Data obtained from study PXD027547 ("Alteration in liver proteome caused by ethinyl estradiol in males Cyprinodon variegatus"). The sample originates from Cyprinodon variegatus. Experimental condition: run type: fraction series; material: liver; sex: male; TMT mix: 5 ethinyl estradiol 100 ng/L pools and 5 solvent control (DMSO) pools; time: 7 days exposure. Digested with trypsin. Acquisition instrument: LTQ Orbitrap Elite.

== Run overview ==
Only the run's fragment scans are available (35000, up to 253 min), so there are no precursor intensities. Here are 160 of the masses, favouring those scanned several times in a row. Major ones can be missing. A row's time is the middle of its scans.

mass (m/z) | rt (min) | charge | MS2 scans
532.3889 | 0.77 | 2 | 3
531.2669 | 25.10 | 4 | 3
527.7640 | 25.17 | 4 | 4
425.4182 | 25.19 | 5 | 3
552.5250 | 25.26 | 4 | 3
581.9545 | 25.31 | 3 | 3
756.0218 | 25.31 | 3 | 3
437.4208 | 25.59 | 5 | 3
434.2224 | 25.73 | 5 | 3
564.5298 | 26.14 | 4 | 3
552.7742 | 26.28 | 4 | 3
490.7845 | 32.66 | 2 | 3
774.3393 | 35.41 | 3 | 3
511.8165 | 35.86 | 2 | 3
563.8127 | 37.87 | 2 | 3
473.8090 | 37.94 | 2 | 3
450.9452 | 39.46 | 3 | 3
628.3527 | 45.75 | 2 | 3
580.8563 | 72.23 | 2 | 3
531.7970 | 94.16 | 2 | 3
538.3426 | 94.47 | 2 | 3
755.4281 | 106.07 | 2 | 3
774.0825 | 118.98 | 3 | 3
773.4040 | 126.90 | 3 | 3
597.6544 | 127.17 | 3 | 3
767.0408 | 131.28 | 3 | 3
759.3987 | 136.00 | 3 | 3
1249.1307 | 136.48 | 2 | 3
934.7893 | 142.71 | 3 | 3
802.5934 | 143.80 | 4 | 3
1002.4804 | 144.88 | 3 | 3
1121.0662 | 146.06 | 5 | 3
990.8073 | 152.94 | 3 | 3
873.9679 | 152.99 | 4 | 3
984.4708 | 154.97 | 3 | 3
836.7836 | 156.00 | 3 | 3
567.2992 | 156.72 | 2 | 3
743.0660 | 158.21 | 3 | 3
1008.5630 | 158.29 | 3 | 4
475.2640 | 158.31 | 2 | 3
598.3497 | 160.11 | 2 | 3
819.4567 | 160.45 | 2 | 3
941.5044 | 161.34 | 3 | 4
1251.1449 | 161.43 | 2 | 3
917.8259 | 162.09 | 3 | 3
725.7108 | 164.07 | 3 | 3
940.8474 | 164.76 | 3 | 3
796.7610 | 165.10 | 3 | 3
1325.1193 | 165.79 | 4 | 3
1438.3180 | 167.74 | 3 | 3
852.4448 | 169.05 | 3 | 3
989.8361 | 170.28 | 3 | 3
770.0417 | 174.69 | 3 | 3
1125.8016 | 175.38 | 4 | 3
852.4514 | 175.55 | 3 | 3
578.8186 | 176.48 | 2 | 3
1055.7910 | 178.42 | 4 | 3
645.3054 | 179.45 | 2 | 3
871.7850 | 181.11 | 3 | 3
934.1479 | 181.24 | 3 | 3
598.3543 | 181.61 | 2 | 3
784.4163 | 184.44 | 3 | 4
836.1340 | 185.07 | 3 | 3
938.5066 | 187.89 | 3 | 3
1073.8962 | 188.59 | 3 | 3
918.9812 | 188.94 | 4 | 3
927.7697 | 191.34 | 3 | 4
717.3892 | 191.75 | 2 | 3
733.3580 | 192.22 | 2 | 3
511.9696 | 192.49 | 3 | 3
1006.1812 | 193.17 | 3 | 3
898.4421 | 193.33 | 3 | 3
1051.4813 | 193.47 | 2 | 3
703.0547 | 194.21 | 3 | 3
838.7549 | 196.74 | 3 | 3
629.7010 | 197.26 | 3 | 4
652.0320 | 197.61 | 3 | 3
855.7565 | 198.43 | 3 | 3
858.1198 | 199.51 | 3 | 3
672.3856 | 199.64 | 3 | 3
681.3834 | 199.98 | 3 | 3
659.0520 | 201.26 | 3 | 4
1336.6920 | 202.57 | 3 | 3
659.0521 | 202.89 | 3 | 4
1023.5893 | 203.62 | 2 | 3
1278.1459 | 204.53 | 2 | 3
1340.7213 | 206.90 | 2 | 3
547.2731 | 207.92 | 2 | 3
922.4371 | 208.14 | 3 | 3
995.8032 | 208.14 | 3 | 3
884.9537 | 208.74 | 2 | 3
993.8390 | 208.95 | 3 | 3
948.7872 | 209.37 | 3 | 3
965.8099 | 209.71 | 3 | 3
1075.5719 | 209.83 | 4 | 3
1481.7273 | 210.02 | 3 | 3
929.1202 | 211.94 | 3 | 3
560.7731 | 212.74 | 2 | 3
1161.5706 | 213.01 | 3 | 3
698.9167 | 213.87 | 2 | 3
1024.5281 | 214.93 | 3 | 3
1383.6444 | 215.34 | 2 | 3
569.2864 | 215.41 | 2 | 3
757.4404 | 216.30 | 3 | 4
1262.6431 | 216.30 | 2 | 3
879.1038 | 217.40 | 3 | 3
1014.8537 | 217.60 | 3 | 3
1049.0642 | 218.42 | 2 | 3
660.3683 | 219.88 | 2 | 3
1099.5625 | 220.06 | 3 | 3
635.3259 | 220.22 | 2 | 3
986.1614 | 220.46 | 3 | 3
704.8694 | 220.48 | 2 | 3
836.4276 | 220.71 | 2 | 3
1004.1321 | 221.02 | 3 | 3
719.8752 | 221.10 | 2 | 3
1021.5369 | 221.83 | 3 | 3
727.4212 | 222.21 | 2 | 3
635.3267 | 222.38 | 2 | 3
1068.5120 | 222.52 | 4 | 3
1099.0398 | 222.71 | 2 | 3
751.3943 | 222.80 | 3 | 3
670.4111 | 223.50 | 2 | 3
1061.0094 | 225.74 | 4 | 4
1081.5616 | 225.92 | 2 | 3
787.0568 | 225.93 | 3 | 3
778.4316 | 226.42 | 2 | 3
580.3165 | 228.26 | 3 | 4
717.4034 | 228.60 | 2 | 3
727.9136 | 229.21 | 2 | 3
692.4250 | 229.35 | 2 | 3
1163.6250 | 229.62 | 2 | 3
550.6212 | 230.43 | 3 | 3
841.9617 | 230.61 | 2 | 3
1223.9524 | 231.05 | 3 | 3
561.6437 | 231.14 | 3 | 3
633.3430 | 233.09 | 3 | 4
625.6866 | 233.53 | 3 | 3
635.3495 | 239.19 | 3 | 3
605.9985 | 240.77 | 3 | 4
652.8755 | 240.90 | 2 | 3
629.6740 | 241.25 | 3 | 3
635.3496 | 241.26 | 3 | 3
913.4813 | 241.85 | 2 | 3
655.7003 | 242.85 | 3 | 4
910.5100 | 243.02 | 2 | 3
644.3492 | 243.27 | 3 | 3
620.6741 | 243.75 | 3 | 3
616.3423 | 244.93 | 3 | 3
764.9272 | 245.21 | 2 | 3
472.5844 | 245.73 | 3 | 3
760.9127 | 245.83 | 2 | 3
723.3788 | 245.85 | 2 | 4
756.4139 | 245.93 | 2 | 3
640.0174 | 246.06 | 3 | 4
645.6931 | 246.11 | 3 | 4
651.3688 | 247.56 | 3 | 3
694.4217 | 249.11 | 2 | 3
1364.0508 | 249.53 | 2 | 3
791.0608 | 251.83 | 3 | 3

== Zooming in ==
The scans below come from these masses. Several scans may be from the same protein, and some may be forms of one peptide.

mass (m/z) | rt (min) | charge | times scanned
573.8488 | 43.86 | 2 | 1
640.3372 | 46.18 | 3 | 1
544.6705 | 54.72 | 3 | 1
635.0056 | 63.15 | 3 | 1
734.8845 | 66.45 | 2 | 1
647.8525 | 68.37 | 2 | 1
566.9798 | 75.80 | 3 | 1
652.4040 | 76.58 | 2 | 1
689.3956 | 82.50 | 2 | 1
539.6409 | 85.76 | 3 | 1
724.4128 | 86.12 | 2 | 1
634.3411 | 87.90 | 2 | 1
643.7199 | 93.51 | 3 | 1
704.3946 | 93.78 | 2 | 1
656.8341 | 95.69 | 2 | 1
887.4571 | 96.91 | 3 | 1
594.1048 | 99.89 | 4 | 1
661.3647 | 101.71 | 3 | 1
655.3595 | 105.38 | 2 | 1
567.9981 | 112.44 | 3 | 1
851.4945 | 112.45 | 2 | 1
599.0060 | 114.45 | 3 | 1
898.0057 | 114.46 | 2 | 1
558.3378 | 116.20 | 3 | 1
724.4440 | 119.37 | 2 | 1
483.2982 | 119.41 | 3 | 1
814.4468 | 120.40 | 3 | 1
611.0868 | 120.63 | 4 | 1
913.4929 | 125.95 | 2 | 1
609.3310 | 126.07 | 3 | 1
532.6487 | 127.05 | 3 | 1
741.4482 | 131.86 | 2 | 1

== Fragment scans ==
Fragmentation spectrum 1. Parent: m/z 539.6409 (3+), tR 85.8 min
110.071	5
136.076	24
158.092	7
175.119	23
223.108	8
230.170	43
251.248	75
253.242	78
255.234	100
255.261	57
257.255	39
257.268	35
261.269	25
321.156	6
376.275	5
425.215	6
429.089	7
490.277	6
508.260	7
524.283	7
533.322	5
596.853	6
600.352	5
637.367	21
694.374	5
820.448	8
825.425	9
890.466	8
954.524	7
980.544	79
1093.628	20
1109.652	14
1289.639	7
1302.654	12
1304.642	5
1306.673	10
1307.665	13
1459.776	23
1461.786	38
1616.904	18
Best candidate: [TMT6plex]-YDK[TMT6plex]DIVSYR
Certainty: 99%
Runners-up: none found
Source protein: a variant or close relative of High mobility group protein B1-like (A0A3Q2CZM1)
Fragment annotation:
136.076,immonium Y
158.092,y1-NH3+
175.119,y1+
230.170,intact tag
321.156,y2-NH3+
425.215,y3+
508.260,b2+
524.283,y4+
596.853,b6++
637.367,y5+
980.544,b4+
1093.628,b5+
1109.652,y7+
1616.904,precursor+

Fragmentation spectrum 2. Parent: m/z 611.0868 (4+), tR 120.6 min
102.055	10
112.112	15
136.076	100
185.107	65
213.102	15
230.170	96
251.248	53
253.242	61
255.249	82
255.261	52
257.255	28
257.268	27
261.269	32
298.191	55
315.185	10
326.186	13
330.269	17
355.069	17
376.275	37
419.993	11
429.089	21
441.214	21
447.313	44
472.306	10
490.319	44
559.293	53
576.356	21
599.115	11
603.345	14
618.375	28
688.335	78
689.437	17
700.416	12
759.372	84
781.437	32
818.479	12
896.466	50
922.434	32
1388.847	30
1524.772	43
Best candidate: [TMT6plex]-DVDEAYMNK[TMT6plex]VELEAK[TMT6plex]
Certainty: 99%
Runners-up: none found
Source protein: Keratin 8 (A0A3Q2DAH1) (or a close relative)
Fragment annotation:
102.055,immonium E
136.076,immonium Y
230.170,intact tag
376.275,y1+
447.313,y2+
559.293,b3+
576.356,y3+
603.345,int(MNK[TMT6plex])
688.335,b4+
689.437,y4+
700.416,int(NK[TMT6plex]VE)
759.372,b5+
818.479,y5+
922.434,b6+
1388.847,y8+
1524.772,b9+

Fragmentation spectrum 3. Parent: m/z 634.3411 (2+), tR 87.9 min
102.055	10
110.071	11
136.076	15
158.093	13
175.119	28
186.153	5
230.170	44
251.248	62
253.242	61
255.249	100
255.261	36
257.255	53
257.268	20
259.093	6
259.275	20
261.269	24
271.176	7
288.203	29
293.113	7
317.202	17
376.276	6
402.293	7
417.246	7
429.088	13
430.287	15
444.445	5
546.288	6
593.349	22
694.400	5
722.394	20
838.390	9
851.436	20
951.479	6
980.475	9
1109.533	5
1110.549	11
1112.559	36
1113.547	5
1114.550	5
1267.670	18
Best candidate: [TMT6plex]-SIYEEELR
Certainty: 99%
Runners-up: none found
Source protein: Keratin 8 (A0A3Q2DAH1) (or a close relative)
Fragment annotation:
102.055,immonium E
136.076,immonium Y
158.093,y1-NH3+
175.119,y1+
230.170,intact tag
271.176,y2-NH3+
288.203,y2+
317.202,b1+
402.293,a2+
417.246,y3+
430.287,b2+
546.288,y4+
593.349,b3+
694.400,a4+
722.394,b4+
838.390,y6+
851.436,b5+
951.479,y7+
980.475,b6+
1267.670,precursor+

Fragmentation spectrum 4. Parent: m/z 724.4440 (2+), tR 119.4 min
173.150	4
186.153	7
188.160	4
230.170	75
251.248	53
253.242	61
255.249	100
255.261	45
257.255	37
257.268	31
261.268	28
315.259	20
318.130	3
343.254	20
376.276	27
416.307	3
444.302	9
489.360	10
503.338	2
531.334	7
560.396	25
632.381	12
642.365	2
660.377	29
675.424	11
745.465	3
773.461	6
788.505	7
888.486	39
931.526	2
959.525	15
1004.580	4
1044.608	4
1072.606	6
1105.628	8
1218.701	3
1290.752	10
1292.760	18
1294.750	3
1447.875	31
Best candidate: [TMT6plex]-LTSEIDAIK[TMT6plex]
Certainty: 99%
Runners-up: none found
Source protein: Keratin 8 (A0A3Q2DAH1) (or a close relative)
Fragment annotation:
230.170,intact tag
315.259,a1+
318.130,int(TSE)
343.254,b1+
376.276,y1+
416.307,a2+
444.302,b2+
489.360,y2+
503.338,a3+
531.334,b3+
560.396,y3+
632.381,a4+
642.365,b4-H2O+
660.377,b4+
675.424,y4+
745.465,a5+
773.461,b5+
788.505,y5+
888.486,b6+
931.526,a7+
959.525,b7+
1004.580,y7+
1044.608,a8+
1072.606,b8+
1105.628,y8+
1447.875,precursor+

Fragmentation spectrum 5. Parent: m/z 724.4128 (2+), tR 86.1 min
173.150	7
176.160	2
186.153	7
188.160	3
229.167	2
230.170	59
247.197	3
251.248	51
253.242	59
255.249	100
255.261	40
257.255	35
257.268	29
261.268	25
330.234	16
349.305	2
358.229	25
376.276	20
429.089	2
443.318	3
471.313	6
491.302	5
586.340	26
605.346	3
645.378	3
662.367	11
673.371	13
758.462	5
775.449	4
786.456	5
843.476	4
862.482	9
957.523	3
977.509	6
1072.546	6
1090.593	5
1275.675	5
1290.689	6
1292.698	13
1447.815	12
Best candidate: [TMT6plex]-QLDSLGNDK[TMT6plex]
Certainty: 99%
Runners-up: none found
Source protein: Keratin 8 (A0A3Q2DAH1) (or a close relative)
Fragment annotation:
230.170,intact tag
330.234,a1+
358.229,b1+
376.276,y1+
443.318,a2+
471.313,b2+
491.302,y2+
586.340,b3+
605.346,y3+
645.378,a4+
662.367,y4+
673.371,b4+
758.462,a5+
775.449,y5+
786.456,b5+
843.476,b6+
862.482,y6+
957.523,b7+
977.509,y7+
1072.546,b8+
1090.593,y8+
1447.815,precursor+

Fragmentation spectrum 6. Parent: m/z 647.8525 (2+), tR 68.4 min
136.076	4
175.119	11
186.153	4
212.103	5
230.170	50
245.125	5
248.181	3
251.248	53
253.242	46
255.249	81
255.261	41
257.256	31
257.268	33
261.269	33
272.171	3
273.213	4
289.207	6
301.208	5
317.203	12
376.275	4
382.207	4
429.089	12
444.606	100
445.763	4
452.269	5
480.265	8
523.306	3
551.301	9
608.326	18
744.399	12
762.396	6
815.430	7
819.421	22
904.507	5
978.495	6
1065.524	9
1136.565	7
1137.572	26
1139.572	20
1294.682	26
Best candidate: [TMT6plex]-SYAGPGGITSR
Certainty: 99%
Runners-up: none found
Source protein: Keratin 8 (A0A3Q2DAH1) (or a close relative)
Fragment annotation:
136.076,immonium Y
175.119,y1+
230.170,intact tag
245.125,y2-NH3+
289.207,a1+
317.203,b1+
452.269,a2+
480.265,b2+
523.306,a3+
551.301,b3+
608.326,b4+
744.399,y8+
762.396,b6+
815.430,y9+
819.421,b7+
978.495,y10+

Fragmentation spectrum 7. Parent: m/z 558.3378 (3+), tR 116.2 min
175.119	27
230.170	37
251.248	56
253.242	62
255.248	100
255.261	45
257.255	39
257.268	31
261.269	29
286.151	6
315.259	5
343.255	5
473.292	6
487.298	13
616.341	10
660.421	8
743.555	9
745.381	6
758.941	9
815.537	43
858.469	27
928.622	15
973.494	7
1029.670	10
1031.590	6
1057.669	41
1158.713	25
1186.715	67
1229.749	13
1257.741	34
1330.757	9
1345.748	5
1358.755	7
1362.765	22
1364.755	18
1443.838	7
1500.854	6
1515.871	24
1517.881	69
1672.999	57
Best candidate: [TMT6plex]-IK[TMT6plex]DLEEALQR
Certainty: 99%
Runners-up: none found
Source protein: Keratin 8 (A0A3Q2DAH1) (or a close relative)
Fragment annotation:
175.119,y1+
230.170,intact tag
286.151,y2-NH3+
315.259,a1+
343.255,b1+
487.298,y4+
616.341,y5+
745.381,y6+
815.537,b3+
858.469,y7+
928.622,b4+
973.494,y8+
1029.670,a5+
1057.669,b5+
1158.713,a6+
1186.715,b6+
1229.749,a7+
1257.741,b7+
1330.757,y9+
1672.999,precursor+

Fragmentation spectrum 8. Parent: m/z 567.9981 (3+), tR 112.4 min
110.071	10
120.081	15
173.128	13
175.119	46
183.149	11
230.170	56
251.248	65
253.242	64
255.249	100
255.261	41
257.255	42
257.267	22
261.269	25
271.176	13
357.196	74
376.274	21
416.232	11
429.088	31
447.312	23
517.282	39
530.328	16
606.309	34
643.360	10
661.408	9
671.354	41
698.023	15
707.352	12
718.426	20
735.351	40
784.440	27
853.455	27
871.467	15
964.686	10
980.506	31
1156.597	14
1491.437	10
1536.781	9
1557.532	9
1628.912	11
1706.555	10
Best candidate: [TMT6plex]-GETPGLSIGDVAK[TMT6plex]
Certainty: 99%
Runners-up: none found
Source protein: High mobility group protein B1-like (A0A3Q2CZM1)
Fragment annotation:
230.170,intact tag
376.274,y1+
416.232,b2+
447.312,y2+
517.282,b3+
643.360,a5+
661.408,y4+
671.354,b5+
718.426,y5+
784.440,b6+
853.455,b7-H2O+
871.467,b7+
1156.597,b10+

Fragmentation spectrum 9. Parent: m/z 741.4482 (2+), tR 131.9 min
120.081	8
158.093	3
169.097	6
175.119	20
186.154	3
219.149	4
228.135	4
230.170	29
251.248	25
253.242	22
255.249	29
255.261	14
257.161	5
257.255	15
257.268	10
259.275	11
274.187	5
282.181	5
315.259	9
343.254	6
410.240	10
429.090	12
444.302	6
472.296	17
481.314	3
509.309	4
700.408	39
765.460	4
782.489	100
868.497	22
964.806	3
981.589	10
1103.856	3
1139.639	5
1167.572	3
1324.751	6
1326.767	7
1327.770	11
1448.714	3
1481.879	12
Best candidate: [TMT6plex]-LEIDPAIQVVR
Certainty: 99%
Runners-up: none found
Source protein: Keratin 8 (A0A3Q2DAH1) (or a close relative)
Fragment annotation:
158.093,y1-NH3+
169.097,int(PA)
175.119,y1+
228.135,int(QV)
230.170,intact tag
257.161,y2-NH3+
274.187,y2+
282.181,int(PAI)
315.259,a1+
343.254,b1+
410.240,int(PAIQ)
444.302,a2+
472.296,b2+
509.309,int(PAIQV)
700.408,b4+
765.460,y7-NH3+
782.489,y7+
868.497,b6+
981.589,b7+
1139.639,y10+

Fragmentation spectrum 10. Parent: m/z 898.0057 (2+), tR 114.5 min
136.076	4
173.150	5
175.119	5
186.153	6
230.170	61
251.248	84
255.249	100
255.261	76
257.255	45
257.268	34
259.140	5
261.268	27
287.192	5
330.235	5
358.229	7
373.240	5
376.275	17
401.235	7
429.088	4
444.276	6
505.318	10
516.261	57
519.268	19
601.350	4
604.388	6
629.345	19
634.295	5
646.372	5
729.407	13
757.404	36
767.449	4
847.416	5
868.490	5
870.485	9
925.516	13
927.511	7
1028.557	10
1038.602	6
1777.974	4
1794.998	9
Best candidate: [TMT6plex]-GNDLQIGTYVEK[TMT6plex]
Certainty: 99%
Runners-up: none found
Source protein: NADH-ubiquinone oxidoreductase 75 kDa subunit, mitochondrial (A0A3Q2FNI3)
Fragment annotation:
136.076,immonium Y
230.170,intact tag
287.192,b1+
373.240,a2+
376.275,y1+
401.235,b2+
505.318,y2+
516.261,b3+
601.350,a4+
604.388,y3+
629.345,b4+
729.407,a5+
757.404,b5+
767.449,y4+
868.490,y5+
870.485,b6+
925.516,y6+
927.511,b7+
1028.557,b8+
1038.602,y7+
1794.998,precursor+

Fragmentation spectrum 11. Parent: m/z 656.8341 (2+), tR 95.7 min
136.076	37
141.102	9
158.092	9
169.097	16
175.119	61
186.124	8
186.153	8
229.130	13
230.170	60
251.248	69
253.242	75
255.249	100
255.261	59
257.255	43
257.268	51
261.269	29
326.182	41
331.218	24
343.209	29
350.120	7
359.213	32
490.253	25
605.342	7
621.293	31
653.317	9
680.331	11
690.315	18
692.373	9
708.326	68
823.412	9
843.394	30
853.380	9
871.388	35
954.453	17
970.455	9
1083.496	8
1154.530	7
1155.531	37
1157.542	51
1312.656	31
Best candidate: [TMT6plex]-EMMSYVPAR
Certainty: 99%
Runners-up: none found
Source protein: High mobility group protein B1-like (A0A3Q2CZM1)
Fragment annotation:
136.076,immonium Y
141.102,int(PA-CO)
158.092,y1-NH3+
169.097,int(PA)
175.119,y1+
229.130,y2-NH3+
230.170,intact tag
326.182,y3-NH3+
331.218,a1+
343.209,y3+
350.120,int(MMS)
359.213,b1+
490.253,b2+
605.342,y5+
621.293,b3+
680.331,a4+
690.315,b4-H2O+
692.373,y6+
708.326,b4+
823.412,y7+
843.394,a5+
853.380,b5-H2O+
871.388,b5+
954.453,y8+
970.455,b6+
1312.656,precursor+

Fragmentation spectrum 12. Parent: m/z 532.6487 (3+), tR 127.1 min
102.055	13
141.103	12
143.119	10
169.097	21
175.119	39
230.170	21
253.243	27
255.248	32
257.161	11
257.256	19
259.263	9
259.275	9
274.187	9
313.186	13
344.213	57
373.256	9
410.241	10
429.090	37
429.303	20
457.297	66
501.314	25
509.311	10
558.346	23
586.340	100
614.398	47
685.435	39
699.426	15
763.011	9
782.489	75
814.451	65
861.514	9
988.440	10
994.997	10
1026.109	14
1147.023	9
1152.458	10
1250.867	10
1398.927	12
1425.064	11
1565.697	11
Relative to scan 9, the neutral mass is about 114.04 Da heavier. Shared peaks include scan 9's y1+, y2+ and y7+. Moved by the same mass: scan 9's b1+ to 457.297 (b2+ here), b2+ to 586.340 (b3+ here), b4+ to 814.451 (b5+ here).
Best candidate: [TMT6plex]-NLEIDPAIQVVR
Certainty: 99%
Runners-up: none found
Source protein: Keratin 8 (A0A3Q2DAH1) (or a close relative)
Fragment annotation:
102.055,immonium E
141.103,int(PA-CO)
169.097,int(PA)
175.119,y1+
230.170,intact tag
257.161,y2-NH3+
274.187,y2+
313.186,int(AIQ)
344.213,b1+
373.256,y3+
410.241,int(PAIQ)
429.303,a2+
457.297,b2+
501.314,y4+
509.311,int(PAIQV)
558.346,a3+
586.340,b3+
614.398,y5+
685.435,y6+
699.426,b4+
782.489,y7+
814.451,b5+

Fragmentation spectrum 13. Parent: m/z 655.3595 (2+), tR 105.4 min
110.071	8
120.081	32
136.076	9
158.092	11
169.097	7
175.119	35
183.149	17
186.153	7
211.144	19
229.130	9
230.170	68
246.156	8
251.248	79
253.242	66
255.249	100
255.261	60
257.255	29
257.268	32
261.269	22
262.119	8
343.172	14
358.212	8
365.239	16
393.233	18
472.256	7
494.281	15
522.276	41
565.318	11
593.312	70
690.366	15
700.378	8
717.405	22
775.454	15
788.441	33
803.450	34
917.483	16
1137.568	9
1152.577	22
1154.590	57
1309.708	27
Best candidate: [TMT6plex]-YEAPLFNAR
Certainty: 99%
Runners-up: none found
Source protein: NADH-ubiquinone oxidoreductase 75 kDa subunit, mitochondrial (A0A3Q2FNI3)
Fragment annotation:
120.081,immonium F
136.076,immonium Y
158.092,y1-NH3+
175.119,y1+
229.130,y2-NH3+
230.170,intact tag
246.156,y2+
343.172,y3-NH3+
358.212,int(PLF)
365.239,a1+
393.233,b1+
472.256,int(PLFN)
494.281,a2+
522.276,b2+
565.318,a3+
593.312,b3+
690.366,b4+
700.378,y6-NH3+
717.405,y6+
775.454,a5+
788.441,y7+
803.450,b5+
917.483,y8+
1309.708,precursor+

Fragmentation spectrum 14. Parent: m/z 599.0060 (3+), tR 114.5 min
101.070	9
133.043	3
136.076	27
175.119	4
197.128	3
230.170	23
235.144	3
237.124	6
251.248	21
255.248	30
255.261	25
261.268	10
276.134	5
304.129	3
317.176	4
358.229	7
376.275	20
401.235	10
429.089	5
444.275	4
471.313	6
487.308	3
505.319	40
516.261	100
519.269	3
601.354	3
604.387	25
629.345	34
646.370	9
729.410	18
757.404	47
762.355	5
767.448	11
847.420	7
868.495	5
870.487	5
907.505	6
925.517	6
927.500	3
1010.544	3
Same neutral mass as scan 10, in a different charge state and at about the same time. Shared peaks include scan 10's b5+, b6+, y1+, y2+, y3+, y4+, y5+ and y6+.
Best candidate: [TMT6plex]-GNDLQIGTYVEK[TMT6plex]
Certainty: 99%
Runners-up: none found
Source protein: NADH-ubiquinone oxidoreductase 75 kDa subunit, mitochondrial (A0A3Q2FNI3)
Fragment annotation:
101.070,immonium Q
136.076,immonium Y
230.170,intact tag
376.275,y1+
401.235,b2+
487.308,y2-H2O+
505.319,y2+
516.261,b3+
601.354,a4+
604.387,y3+
629.345,b4+
729.410,a5+
757.404,b5+
767.448,y4+
868.495,y5+
870.487,b6+
907.505,y6-H2O+
925.517,y6+
1010.544,b8-H2O+

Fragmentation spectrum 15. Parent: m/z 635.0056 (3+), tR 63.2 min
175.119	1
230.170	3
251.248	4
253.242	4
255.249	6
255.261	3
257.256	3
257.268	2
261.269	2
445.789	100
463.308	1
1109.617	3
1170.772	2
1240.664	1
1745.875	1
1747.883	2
Best candidate: [TMT6plex]-TK[TMT6plex]YEEMQTSATR
Certainty: 90%
Runners-up: none found
Source protein: Keratin 8 (A0A3Q2DAH1) (or a close relative)
Fragment annotation:
175.119,y1+
230.170,intact tag
1109.617,b5+
1240.664,b6+

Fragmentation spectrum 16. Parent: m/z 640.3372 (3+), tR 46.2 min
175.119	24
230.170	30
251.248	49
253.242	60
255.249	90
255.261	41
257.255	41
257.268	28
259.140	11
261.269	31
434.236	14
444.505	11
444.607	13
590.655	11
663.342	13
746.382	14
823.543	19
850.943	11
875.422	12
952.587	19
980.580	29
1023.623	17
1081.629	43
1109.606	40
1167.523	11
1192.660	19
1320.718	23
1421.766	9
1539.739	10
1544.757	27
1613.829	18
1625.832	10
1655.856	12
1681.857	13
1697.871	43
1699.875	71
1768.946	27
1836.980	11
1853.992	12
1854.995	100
Best candidate: [TMT6plex]-TK[TMT6plex]YEEM[Oxidation]QTSATR
Certainty: 90%
Runners-up: none found
Source protein: Keratin 8 (A0A3Q2DAH1) (or a close relative)
Fragment annotation:
175.119,y1+
230.170,intact tag
259.140,y2-NH3+
434.236,y4+
663.342,y6+
746.382,y7-CH4SO+
823.543,a3+
875.422,y8-CH4SO+
952.587,a4+
980.580,b4+
1167.523,y10-CH4SO+
1192.660,b6-CH4SO+
1320.718,b7-CH4SO+
1421.766,b8-CH4SO+
1625.832,b10-H2O+

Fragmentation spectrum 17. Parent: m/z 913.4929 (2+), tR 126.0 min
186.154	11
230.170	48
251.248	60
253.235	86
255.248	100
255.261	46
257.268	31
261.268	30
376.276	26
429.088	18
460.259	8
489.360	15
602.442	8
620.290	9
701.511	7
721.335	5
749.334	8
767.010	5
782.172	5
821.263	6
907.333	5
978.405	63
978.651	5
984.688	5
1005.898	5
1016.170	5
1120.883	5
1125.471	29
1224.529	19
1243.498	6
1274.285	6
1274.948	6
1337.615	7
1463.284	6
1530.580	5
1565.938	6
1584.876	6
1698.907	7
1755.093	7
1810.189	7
Best candidate: [TMT6plex]-TEC[Carbamidomethyl]ENDFVLIK[TMT6plex]
Certainty: 99%
Runners-up: none found
Source protein: Keratin 8 (A0A3Q2DAH1) (or a close relative)
Fragment annotation:
230.170,intact tag
376.276,y1+
460.259,b2+
489.360,y2+
602.442,y3+
620.290,b3+
701.511,y4+
721.335,a4+
749.334,b4+
978.405,b6+
1125.471,b7+
1224.529,b8+
1337.615,b9+

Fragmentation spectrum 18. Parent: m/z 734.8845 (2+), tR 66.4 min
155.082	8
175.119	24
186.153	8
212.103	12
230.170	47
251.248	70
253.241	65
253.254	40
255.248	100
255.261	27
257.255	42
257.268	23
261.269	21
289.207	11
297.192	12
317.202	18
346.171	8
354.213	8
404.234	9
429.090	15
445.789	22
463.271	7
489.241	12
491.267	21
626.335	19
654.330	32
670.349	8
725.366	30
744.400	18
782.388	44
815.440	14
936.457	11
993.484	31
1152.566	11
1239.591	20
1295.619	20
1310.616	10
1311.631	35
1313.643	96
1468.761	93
Compared with scan 6, the neutral mass is about 174.06 Da heavier. Shared peaks include that scan's b1+, y1+, y8+ and y9+. Moved by the same mass: scan 6's b2+ to 654.330 (b4+ here), b3+ to 725.366 (b5+ here), b4+ to 782.388 (b6+ here), b6+ to 936.457 (b8+ here), b7+ to 993.484 (b9+ here).
Best candidate: [TMT6plex]-SSSYAGPGGITSR
Certainty: 99%
Runners-up: none found
Source protein: Keratin 8 (A0A3Q2DAH1) (or a close relative)
Fragment annotation:
175.119,y1+
212.103,int(GPG)
230.170,intact tag
289.207,a1+
317.202,b1+
346.171,y3-NH3+
404.234,b2+
463.271,a3+
491.267,b3+
626.335,a4+
654.330,b4+
670.349,y7-NH3+
725.366,b5+
744.400,y8+
782.388,b6+
815.440,y9+
936.457,b8+
993.484,b9+
1152.566,y12+
1468.761,precursor+

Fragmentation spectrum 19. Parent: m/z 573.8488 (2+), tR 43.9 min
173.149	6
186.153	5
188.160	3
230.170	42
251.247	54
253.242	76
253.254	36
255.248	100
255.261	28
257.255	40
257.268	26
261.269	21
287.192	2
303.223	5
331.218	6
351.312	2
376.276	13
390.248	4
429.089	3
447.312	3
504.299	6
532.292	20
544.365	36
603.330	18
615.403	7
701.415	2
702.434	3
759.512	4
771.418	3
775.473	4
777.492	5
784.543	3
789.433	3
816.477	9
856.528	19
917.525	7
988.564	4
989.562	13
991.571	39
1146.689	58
Best candidate: [TMT6plex]-TGGSAPAK[TMT6plex]
Certainty: 99%
Runners-up: none found
Source protein: High mobility group protein B1-like (A0A3Q2CZM1)
Fragment annotation:
230.170,intact tag
303.223,a1+
331.218,b1+
376.276,y1+
447.312,y2+
504.299,a4+
532.292,b4+
544.365,y3+
603.330,b5+
615.403,y4+
702.434,y5+
771.418,b7+
816.477,y7+
1146.689,precursor+

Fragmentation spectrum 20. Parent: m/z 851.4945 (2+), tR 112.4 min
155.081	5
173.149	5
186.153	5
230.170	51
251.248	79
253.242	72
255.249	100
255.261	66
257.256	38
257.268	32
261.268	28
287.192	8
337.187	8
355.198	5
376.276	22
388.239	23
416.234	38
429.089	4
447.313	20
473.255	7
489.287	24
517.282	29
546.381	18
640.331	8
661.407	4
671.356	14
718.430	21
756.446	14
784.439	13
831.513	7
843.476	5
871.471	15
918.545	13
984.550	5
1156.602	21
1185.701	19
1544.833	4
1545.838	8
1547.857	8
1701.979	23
Same neutral mass as scan 8, at another charge and at about the same time. Shared peaks include scan 8's b5+, b6+, b7+, b10+, y1+, y2+, y4+ and y5+.
Best candidate: [TMT6plex]-GETPGLSIGDVAK[TMT6plex]
Certainty: 99%
Runners-up: none found
Source protein: High mobility group protein B1-like (A0A3Q2CZM1)
Fragment annotation:
230.170,intact tag
287.192,b1+
355.198,int(PGLS)
376.276,y1+
388.239,a2+
416.234,b2+
447.313,y2+
489.287,a3+
517.282,b3+
546.381,y3+
661.407,y4+
671.356,b5+
718.430,y5+
756.446,a6+
784.439,b6+
831.513,y6+
843.476,a7+
871.471,b7+
918.545,y7+
984.550,b8+
1156.602,b10+
1185.701,y10+
1701.979,precursor+

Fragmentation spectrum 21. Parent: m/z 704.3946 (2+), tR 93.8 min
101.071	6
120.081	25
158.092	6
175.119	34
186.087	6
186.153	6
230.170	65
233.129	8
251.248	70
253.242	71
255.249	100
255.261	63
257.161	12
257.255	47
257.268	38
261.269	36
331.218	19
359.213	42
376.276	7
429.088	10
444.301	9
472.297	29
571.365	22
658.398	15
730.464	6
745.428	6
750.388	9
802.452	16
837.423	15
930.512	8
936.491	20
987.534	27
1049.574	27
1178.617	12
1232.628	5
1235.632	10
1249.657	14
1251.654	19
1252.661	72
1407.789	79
Best candidate: [TMT6plex]-ELVSSGQGFVR
Certainty: 99%
Runners-up: none found
Source protein: Metadherin a (A0A3Q2DKG9)
Fragment annotation:
101.071,immonium Q
120.081,immonium F
158.092,y1-NH3+
175.119,y1+
230.170,intact tag
257.161,y2-NH3+
331.218,a1+
359.213,b1+
444.301,a2+
472.297,b2+
571.365,b3+
658.398,b4+
745.428,b5+
750.388,y7+
802.452,b6+
837.423,y8+
930.512,b7+
936.491,y9+
987.534,b8+
1049.574,y10+
1407.789,precursor+

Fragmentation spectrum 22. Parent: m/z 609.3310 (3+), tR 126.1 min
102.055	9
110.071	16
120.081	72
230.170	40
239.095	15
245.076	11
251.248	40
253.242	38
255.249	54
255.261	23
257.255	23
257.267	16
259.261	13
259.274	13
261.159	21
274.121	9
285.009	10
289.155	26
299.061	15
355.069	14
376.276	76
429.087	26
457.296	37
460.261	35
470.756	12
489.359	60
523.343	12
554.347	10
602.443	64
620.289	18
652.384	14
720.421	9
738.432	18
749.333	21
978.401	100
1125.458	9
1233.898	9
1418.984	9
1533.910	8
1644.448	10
The same neutral mass as scan 17, in a different charge state and at about the same time. Recurring here: scan 17's b2+, b3+, b4+, b6+, y1+, y2+ and y3+.
Best candidate: [TMT6plex]-TEC[Carbamidomethyl]ENDFVLIK[TMT6plex]
Certainty: 99%
Runners-up: none found
Source protein: Keratin 8 (A0A3Q2DAH1) (or a close relative)
Fragment annotation:
102.055,immonium E
120.081,immonium F
230.170,intact tag
376.276,y1+
460.261,b2+
489.359,y2+
602.443,y3+
620.289,b3+
749.333,b4+
978.401,b6+

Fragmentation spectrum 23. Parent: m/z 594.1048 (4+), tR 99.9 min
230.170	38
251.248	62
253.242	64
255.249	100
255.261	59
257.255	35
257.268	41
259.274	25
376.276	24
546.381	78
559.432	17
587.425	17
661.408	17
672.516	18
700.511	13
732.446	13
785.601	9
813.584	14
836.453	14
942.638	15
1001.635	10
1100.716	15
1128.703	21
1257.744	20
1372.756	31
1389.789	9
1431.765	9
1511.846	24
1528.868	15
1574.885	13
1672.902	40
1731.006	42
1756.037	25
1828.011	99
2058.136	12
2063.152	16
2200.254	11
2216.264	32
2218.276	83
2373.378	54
Best candidate: [TMT6plex]-K[TMT6plex]LLEGEEDRLAN[Deamidated]GIK[TMT6plex]
Certainty: 99%
Runners-up: none found
Source protein: Keratin 8 (A0A3Q2DAH1) (or a close relative)
Fragment annotation:
230.170,intact tag
376.276,y1+
546.381,y3+
559.432,a1+
587.425,b1+
661.408,y4+
672.516,a2+
700.511,b2+
732.446,y5+
785.601,a3+
942.638,b4+
1001.635,y7+
1128.703,b6+
1257.744,b7+
1431.765,y11+
1511.846,b9-NH3+
1528.868,b9+
1828.011,b12+
2373.378,precursor+

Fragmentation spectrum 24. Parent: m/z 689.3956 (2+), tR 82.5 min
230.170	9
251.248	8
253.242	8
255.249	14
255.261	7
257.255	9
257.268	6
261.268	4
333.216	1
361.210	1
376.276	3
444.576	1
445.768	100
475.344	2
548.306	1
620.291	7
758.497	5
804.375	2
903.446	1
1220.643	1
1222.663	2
Best candidate: [TMT6plex]-MGSDPSVVK[TMT6plex]
Certainty: 90%
Runners-up: none found
Source protein: Saccharopine dehydrogenase-like oxidoreductase (A0A3Q2GFU3)
Fragment annotation:
230.170,intact tag
333.216,a1+
361.210,b1+
376.276,y1+
475.344,y2+
620.291,b4+
758.497,y5+
804.375,b6+
903.446,b7+

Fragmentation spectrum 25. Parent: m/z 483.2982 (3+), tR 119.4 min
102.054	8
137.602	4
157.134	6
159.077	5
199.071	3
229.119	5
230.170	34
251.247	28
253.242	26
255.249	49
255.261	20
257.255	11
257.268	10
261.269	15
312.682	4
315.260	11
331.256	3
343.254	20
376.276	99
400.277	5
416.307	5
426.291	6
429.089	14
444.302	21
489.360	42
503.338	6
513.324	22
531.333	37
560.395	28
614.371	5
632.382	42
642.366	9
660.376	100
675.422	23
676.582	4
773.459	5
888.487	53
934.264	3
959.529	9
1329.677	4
The same neutral mass as scan 4, in a different charge state and at about the same time. Recurring here: scan 4's b4+, b5+, b6+, b7+, y1+, y2+, y3+ and y4+.
Best candidate: [TMT6plex]-LTSEIDAIK[TMT6plex]
Certainty: 99%
Runners-up: none found
Source protein: Keratin 8 (A0A3Q2DAH1) (or a close relative)
Fragment annotation:
102.054,immonium E
229.119,int(ID)
230.170,intact tag
315.260,a1+
343.254,b1+
376.276,y1+
416.307,a2+
426.291,b2-H2O+
444.302,b2+
489.360,y2+
503.338,a3+
513.324,b3-H2O+
531.333,b3+
560.395,y3+
632.382,a4+
642.366,b4-H2O+
660.376,b4+
675.422,y4+
773.459,b5+
888.487,b6+
959.529,b7+

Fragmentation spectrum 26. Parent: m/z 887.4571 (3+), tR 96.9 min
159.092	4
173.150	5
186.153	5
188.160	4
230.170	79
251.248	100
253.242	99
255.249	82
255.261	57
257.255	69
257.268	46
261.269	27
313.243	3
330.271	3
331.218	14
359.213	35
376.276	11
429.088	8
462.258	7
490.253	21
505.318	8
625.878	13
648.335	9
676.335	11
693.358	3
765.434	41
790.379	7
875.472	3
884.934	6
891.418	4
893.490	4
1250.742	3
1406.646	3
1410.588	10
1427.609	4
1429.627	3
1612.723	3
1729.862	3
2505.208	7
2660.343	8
Best candidate: [TMT6plex]-EMWNTTSSEDK[TMT6plex]QPYEK[TMT6plex]
Certainty: 99%
Runners-up: none found
Source protein: High mobility group protein B1-like (A0A3Q2CZM1)
Fragment annotation:
159.092,immonium W
230.170,intact tag
331.218,a1+
359.213,b1+
376.276,y1+
462.258,a2+
490.253,b2+
505.318,y2+
625.878,y6++
648.335,a3+
676.335,b3+
765.434,y4+
790.379,b4+
875.472,y5-H2O+
891.418,b5+
893.490,y5+
1250.742,y6+
1410.588,b10+
2660.343,precursor+

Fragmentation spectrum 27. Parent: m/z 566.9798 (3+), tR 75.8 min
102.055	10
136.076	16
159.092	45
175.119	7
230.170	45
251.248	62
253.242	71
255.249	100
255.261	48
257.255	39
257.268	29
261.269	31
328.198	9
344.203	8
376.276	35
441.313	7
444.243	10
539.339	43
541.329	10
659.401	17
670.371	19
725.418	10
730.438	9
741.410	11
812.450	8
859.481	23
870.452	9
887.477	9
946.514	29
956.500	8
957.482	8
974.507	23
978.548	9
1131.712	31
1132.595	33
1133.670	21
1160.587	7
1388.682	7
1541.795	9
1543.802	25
Best candidate: [TMT6plex]-TRAEAESWYK[TMT6plex]
Certainty: 99%
Runners-up: none found
Source protein: Keratin 8 (A0A3Q2DAH1) (or a close relative)
Fragment annotation:
102.055,immonium E
136.076,immonium Y
159.092,immonium W
230.170,intact tag
344.203,b4++
376.276,y1+
444.243,b6++
539.339,y2+
541.329,b3-NH3+
670.371,b4-NH3+
725.418,y3+
741.410,b5-NH3+
812.450,y4+
859.481,a6+
870.452,b6-NH3+
887.477,b6+
946.514,a7+
956.500,b7-H2O+
957.482,b7-NH3+
974.507,b7+
1132.595,a8+
1160.587,b8+

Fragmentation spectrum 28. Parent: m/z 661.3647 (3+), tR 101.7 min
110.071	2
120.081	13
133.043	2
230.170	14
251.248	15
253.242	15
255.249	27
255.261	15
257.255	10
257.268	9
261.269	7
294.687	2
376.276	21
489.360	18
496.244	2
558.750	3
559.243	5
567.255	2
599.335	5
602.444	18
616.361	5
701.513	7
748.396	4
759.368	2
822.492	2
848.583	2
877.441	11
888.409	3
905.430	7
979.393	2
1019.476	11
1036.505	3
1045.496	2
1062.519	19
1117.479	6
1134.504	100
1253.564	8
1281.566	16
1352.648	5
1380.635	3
Compared with scan 17, this peptide measures about 156.10 Da heavier. The peaks in common include scan 17's y1+, y2+, y3+ and y4+. Shifted by that mass: scan 17's b2+ to 616.361 (b3+ here), b4+ to 905.430 (b5+ here), b6+ to 1134.504 (b7+ here), b7+ to 1281.566 (b8+ here), b8+ to 1380.635 (b9+ here).
Best candidate: [TMT6plex]-RTEC[Carbamidomethyl]ENDFVLIK[TMT6plex]
Certainty: 99%
Runners-up: none found
Source protein: Keratin 8 (A0A3Q2DAH1) (or a close relative)
Fragment annotation:
120.081,immonium F
133.043,immonium C(cam)
230.170,intact tag
376.276,y1+
489.360,y2+
558.750,b7-H2O++
559.243,b7-NH3++
599.335,b3-NH3+
602.444,y3+
616.361,b3+
701.513,y4+
759.368,b4-NH3+
848.583,y5+
877.441,a5+
888.409,b5-NH3+
905.430,b5+
1019.476,b6+
1117.479,b7-NH3+
1134.504,b7+
1281.566,b8+
1352.648,a9+
1380.635,b9+

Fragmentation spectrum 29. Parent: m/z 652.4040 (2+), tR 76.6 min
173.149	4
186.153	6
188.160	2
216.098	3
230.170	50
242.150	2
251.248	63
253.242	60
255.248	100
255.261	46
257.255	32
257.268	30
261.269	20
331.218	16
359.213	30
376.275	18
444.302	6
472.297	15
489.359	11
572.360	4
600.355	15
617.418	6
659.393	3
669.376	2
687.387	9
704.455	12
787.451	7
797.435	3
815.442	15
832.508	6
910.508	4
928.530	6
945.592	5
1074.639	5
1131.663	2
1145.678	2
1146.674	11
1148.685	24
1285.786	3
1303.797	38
Best candidate: [TMT6plex]-ELQSQIK[TMT6plex]
Certainty: 90%
Runners-up: none found
Source protein: Keratin 8 (A0A3Q2DAH1) (or a close relative)
Fragment annotation:
230.170,intact tag
331.218,a1+
359.213,b1+
376.275,y1+
444.302,a2+
472.297,b2+
489.359,y2+
572.360,a3+
600.355,b3+
617.418,y3+
659.393,a4+
669.376,b4-H2O+
687.387,b4+
704.455,y4+
787.451,a5+
797.435,b5-H2O+
815.442,b5+
832.508,y5+
928.530,b6+
945.592,y6+
1303.797,precursor+

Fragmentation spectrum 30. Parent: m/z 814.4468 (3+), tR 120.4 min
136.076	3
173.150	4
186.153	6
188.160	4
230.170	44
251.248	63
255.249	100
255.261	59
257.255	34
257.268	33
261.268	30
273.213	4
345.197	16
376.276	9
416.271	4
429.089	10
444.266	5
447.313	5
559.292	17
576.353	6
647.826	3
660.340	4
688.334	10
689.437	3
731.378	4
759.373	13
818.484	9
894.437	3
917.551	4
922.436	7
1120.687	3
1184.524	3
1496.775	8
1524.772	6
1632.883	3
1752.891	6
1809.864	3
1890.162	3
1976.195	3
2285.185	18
The same neutral mass as scan 2, at another charge and at about the same time. The peaks in common include scan 2's b5+, b6+, b9+, y1+, y2+, y3+, y4+ and y5+.
Best candidate: [TMT6plex]-DVDEAYMNK[TMT6plex]VELEAK[TMT6plex]
Certainty: 99%
Runners-up: none found
Source protein: Keratin 8 (A0A3Q2DAH1) (or a close relative)
Fragment annotation:
136.076,immonium Y
230.170,intact tag
345.197,b1+
376.276,y1+
416.271,a2+
444.266,b2+
447.313,y2+
559.292,b3+
576.353,y3+
660.340,a4+
688.334,b4+
689.437,y4+
731.378,a5+
759.373,b5+
818.484,y5+
894.437,a6+
917.551,y6+
922.436,b6+
1496.775,a9+
1524.772,b9+
1752.891,b11+

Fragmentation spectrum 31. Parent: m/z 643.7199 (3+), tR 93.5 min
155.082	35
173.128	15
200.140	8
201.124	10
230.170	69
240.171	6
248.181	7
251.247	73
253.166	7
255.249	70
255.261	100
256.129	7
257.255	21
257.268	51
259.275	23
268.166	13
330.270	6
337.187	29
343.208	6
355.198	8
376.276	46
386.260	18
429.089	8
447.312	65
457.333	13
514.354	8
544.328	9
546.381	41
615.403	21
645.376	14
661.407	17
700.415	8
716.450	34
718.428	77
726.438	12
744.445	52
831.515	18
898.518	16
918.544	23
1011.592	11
Against scan 20, the neutral mass is about 227.16 Da heavier. The peaks in common include scan 20's y1+, y2+, y3+, y4+, y5+, y6+ and y7+. Shifted by that mass: scan 20's b1+ to 514.354 (b3+ here), b3+ to 744.445 (b5+ here), b5+ to 898.518 (b7+ here).
Best candidate: VK[TMT6plex]GETPGLSIGDVAK[TMT6plex]
Certainty: 99%
Runners-up: none found
Source protein: High mobility group protein B1-like (A0A3Q2CZM1)
Fragment annotation:
230.170,intact tag
256.129,int(TPG)
268.166,int(PGL)
355.198,int(PGLS)
376.276,y1+
447.312,y2+
457.333,b2+
514.354,b3+
544.328,int(K[TMT6plex]GE)
546.381,y3+
645.376,int(K[TMT6plex]GET)
661.407,y4+
700.415,y5-H2O+
716.450,a5+
718.428,y5+
726.438,b5-H2O+
744.445,b5+
831.515,y6+
898.518,b7+
918.544,y7+

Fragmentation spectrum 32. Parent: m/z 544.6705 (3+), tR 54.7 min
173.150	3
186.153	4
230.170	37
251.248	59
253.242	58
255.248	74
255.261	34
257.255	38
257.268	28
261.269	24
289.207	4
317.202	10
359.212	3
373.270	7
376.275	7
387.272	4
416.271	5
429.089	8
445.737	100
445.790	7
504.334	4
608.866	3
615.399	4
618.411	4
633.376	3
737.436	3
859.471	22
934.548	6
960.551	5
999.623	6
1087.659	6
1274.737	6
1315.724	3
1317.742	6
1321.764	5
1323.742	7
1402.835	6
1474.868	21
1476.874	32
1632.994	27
Best candidate: [TMT6plex]-SVK[TMT6plex]PEEQK[TMT6plex]
Certainty: 90%
Runners-up: none found
Source protein: Metadherin a (A0A3Q2DKG9)
Fragment annotation:
230.170,intact tag
289.207,a1+
317.202,b1+
376.275,y1+
387.272,b3++
416.271,b2+
504.334,y2+
608.866,y6++
633.376,y3+
859.471,y5+
999.623,b5+

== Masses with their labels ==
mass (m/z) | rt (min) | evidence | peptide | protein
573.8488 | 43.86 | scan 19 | [TMT6plex]-TGGSAPAK[TMT6plex] | High mobility group protein B1-like (A0A3Q2CZM1)
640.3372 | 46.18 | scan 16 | [TMT6plex]-TK[TMT6plex]YEEM[Oxidation]QTSATR | Keratin 8 (A0A3Q2DAH1) (or a close relative)
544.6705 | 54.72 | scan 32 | [TMT6plex]-SVK[TMT6plex]PEEQK[TMT6plex] | Metadherin a (A0A3Q2DKG9)
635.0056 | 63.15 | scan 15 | [TMT6plex]-TK[TMT6plex]YEEMQTSATR | Keratin 8 (A0A3Q2DAH1) (or a close relative)
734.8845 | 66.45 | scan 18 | [TMT6plex]-SSSYAGPGGITSR | Keratin 8 (A0A3Q2DAH1) (or a close relative)
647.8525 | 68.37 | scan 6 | [TMT6plex]-SYAGPGGITSR | Keratin 8 (A0A3Q2DAH1) (or a close relative)
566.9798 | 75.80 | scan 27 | [TMT6plex]-TRAEAESWYK[TMT6plex] | Keratin 8 (A0A3Q2DAH1) (or a close relative)
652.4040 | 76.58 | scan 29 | [TMT6plex]-ELQSQIK[TMT6plex] | Keratin 8 (A0A3Q2DAH1) (or a close relative)
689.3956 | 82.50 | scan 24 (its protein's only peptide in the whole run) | [TMT6plex]-MGSDPSVVK[TMT6plex] | Saccharopine dehydrogenase-like oxidoreductase (A0A3Q2GFU3) (rests on one peptide)
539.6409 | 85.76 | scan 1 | [TMT6plex]-YDK[TMT6plex]DIVSYR | a variant or close relative of High mobility group protein B1-like (A0A3Q2CZM1)
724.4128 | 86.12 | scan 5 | [TMT6plex]-QLDSLGNDK[TMT6plex] | Keratin 8 (A0A3Q2DAH1) (or a close relative)
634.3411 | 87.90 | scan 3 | [TMT6plex]-SIYEEELR | Keratin 8 (A0A3Q2DAH1) (or a close relative)
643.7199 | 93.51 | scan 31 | VK[TMT6plex]GETPGLSIGDVAK[TMT6plex] | High mobility group protein B1-like (A0A3Q2CZM1)
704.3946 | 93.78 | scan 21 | [TMT6plex]-ELVSSGQGFVR | Metadherin a (A0A3Q2DKG9)
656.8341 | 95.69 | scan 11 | [TMT6plex]-EMMSYVPAR | High mobility group protein B1-like (A0A3Q2CZM1)
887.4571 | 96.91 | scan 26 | [TMT6plex]-EMWNTTSSEDK[TMT6plex]QPYEK[TMT6plex] | High mobility group protein B1-like (A0A3Q2CZM1)
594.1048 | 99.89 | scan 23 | [TMT6plex]-K[TMT6plex]LLEGEEDRLAN[Deamidated]GIK[TMT6plex] | Keratin 8 (A0A3Q2DAH1) (or a close relative)
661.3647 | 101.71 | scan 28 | [TMT6plex]-RTEC[Carbamidomethyl]ENDFVLIK[TMT6plex] | Keratin 8 (A0A3Q2DAH1) (or a close relative)
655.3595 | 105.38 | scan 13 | [TMT6plex]-YEAPLFNAR | NADH-ubiquinone oxidoreductase 75 kDa subunit, mitochondrial (A0A3Q2FNI3)
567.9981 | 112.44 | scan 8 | [TMT6plex]-GETPGLSIGDVAK[TMT6plex] | High mobility group protein B1-like (A0A3Q2CZM1)
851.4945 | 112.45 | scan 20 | [TMT6plex]-GETPGLSIGDVAK[TMT6plex] | High mobility group protein B1-like (A0A3Q2CZM1)
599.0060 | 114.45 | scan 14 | [TMT6plex]-GNDLQIGTYVEK[TMT6plex] | NADH-ubiquinone oxidoreductase 75 kDa subunit, mitochondrial (A0A3Q2FNI3)
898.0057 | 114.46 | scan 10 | [TMT6plex]-GNDLQIGTYVEK[TMT6plex] | NADH-ubiquinone oxidoreductase 75 kDa subunit, mitochondrial (A0A3Q2FNI3)
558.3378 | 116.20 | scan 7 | [TMT6plex]-IK[TMT6plex]DLEEALQR | Keratin 8 (A0A3Q2DAH1) (or a close relative)
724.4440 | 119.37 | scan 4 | [TMT6plex]-LTSEIDAIK[TMT6plex] | Keratin 8 (A0A3Q2DAH1) (or a close relative)
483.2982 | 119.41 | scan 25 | [TMT6plex]-LTSEIDAIK[TMT6plex] | Keratin 8 (A0A3Q2DAH1) (or a close relative)
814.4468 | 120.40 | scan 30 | [TMT6plex]-DVDEAYMNK[TMT6plex]VELEAK[TMT6plex] | Keratin 8 (A0A3Q2DAH1) (or a close relative)
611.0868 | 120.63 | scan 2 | [TMT6plex]-DVDEAYMNK[TMT6plex]VELEAK[TMT6plex] | Keratin 8 (A0A3Q2DAH1) (or a close relative)
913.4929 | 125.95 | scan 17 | [TMT6plex]-TEC[Carbamidomethyl]ENDFVLIK[TMT6plex] | Keratin 8 (A0A3Q2DAH1) (or a close relative)
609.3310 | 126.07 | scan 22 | [TMT6plex]-TEC[Carbamidomethyl]ENDFVLIK[TMT6plex] | Keratin 8 (A0A3Q2DAH1) (or a close relative)
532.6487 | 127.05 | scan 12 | [TMT6plex]-NLEIDPAIQVVR | Keratin 8 (A0A3Q2DAH1) (or a close relative)
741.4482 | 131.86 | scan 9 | [TMT6plex]-LEIDPAIQVVR | Keratin 8 (A0A3Q2DAH1) (or a close relative)

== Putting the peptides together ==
- Scans 1, 8, 11, 19, 20, 26 and 31: 6 peptides of High mobility group protein B1-like (A0A3Q2CZM1) or of its close relatives.
- Scans 2, 3, 4, 5, 6, 7, 9, 12, 15, 16, 17, 18, 22, 23, 25, 27, 28, 29 and 30: 15 peptides of Keratin 8 (A0A3Q2DAH1). These scans cover residues 21-33, 102-113, 175-183, 211-222, 224-238, 251-265, 299-320, 342-350, 378-387 and 418-432 of its 521 residues.
- Scans 10, 13 and 14: 2 peptides of NADH-ubiquinone oxidoreductase 75 kDa subunit, mitochondrial (A0A3Q2FNI3). These scans cover residues 205-216 and 413-421 of its 731 residues.
- Scans 21 and 32: 2 peptides of Metadherin a (A0A3Q2DKG9). These scans cover residues 22-32 and 104-111 of its 499 residues.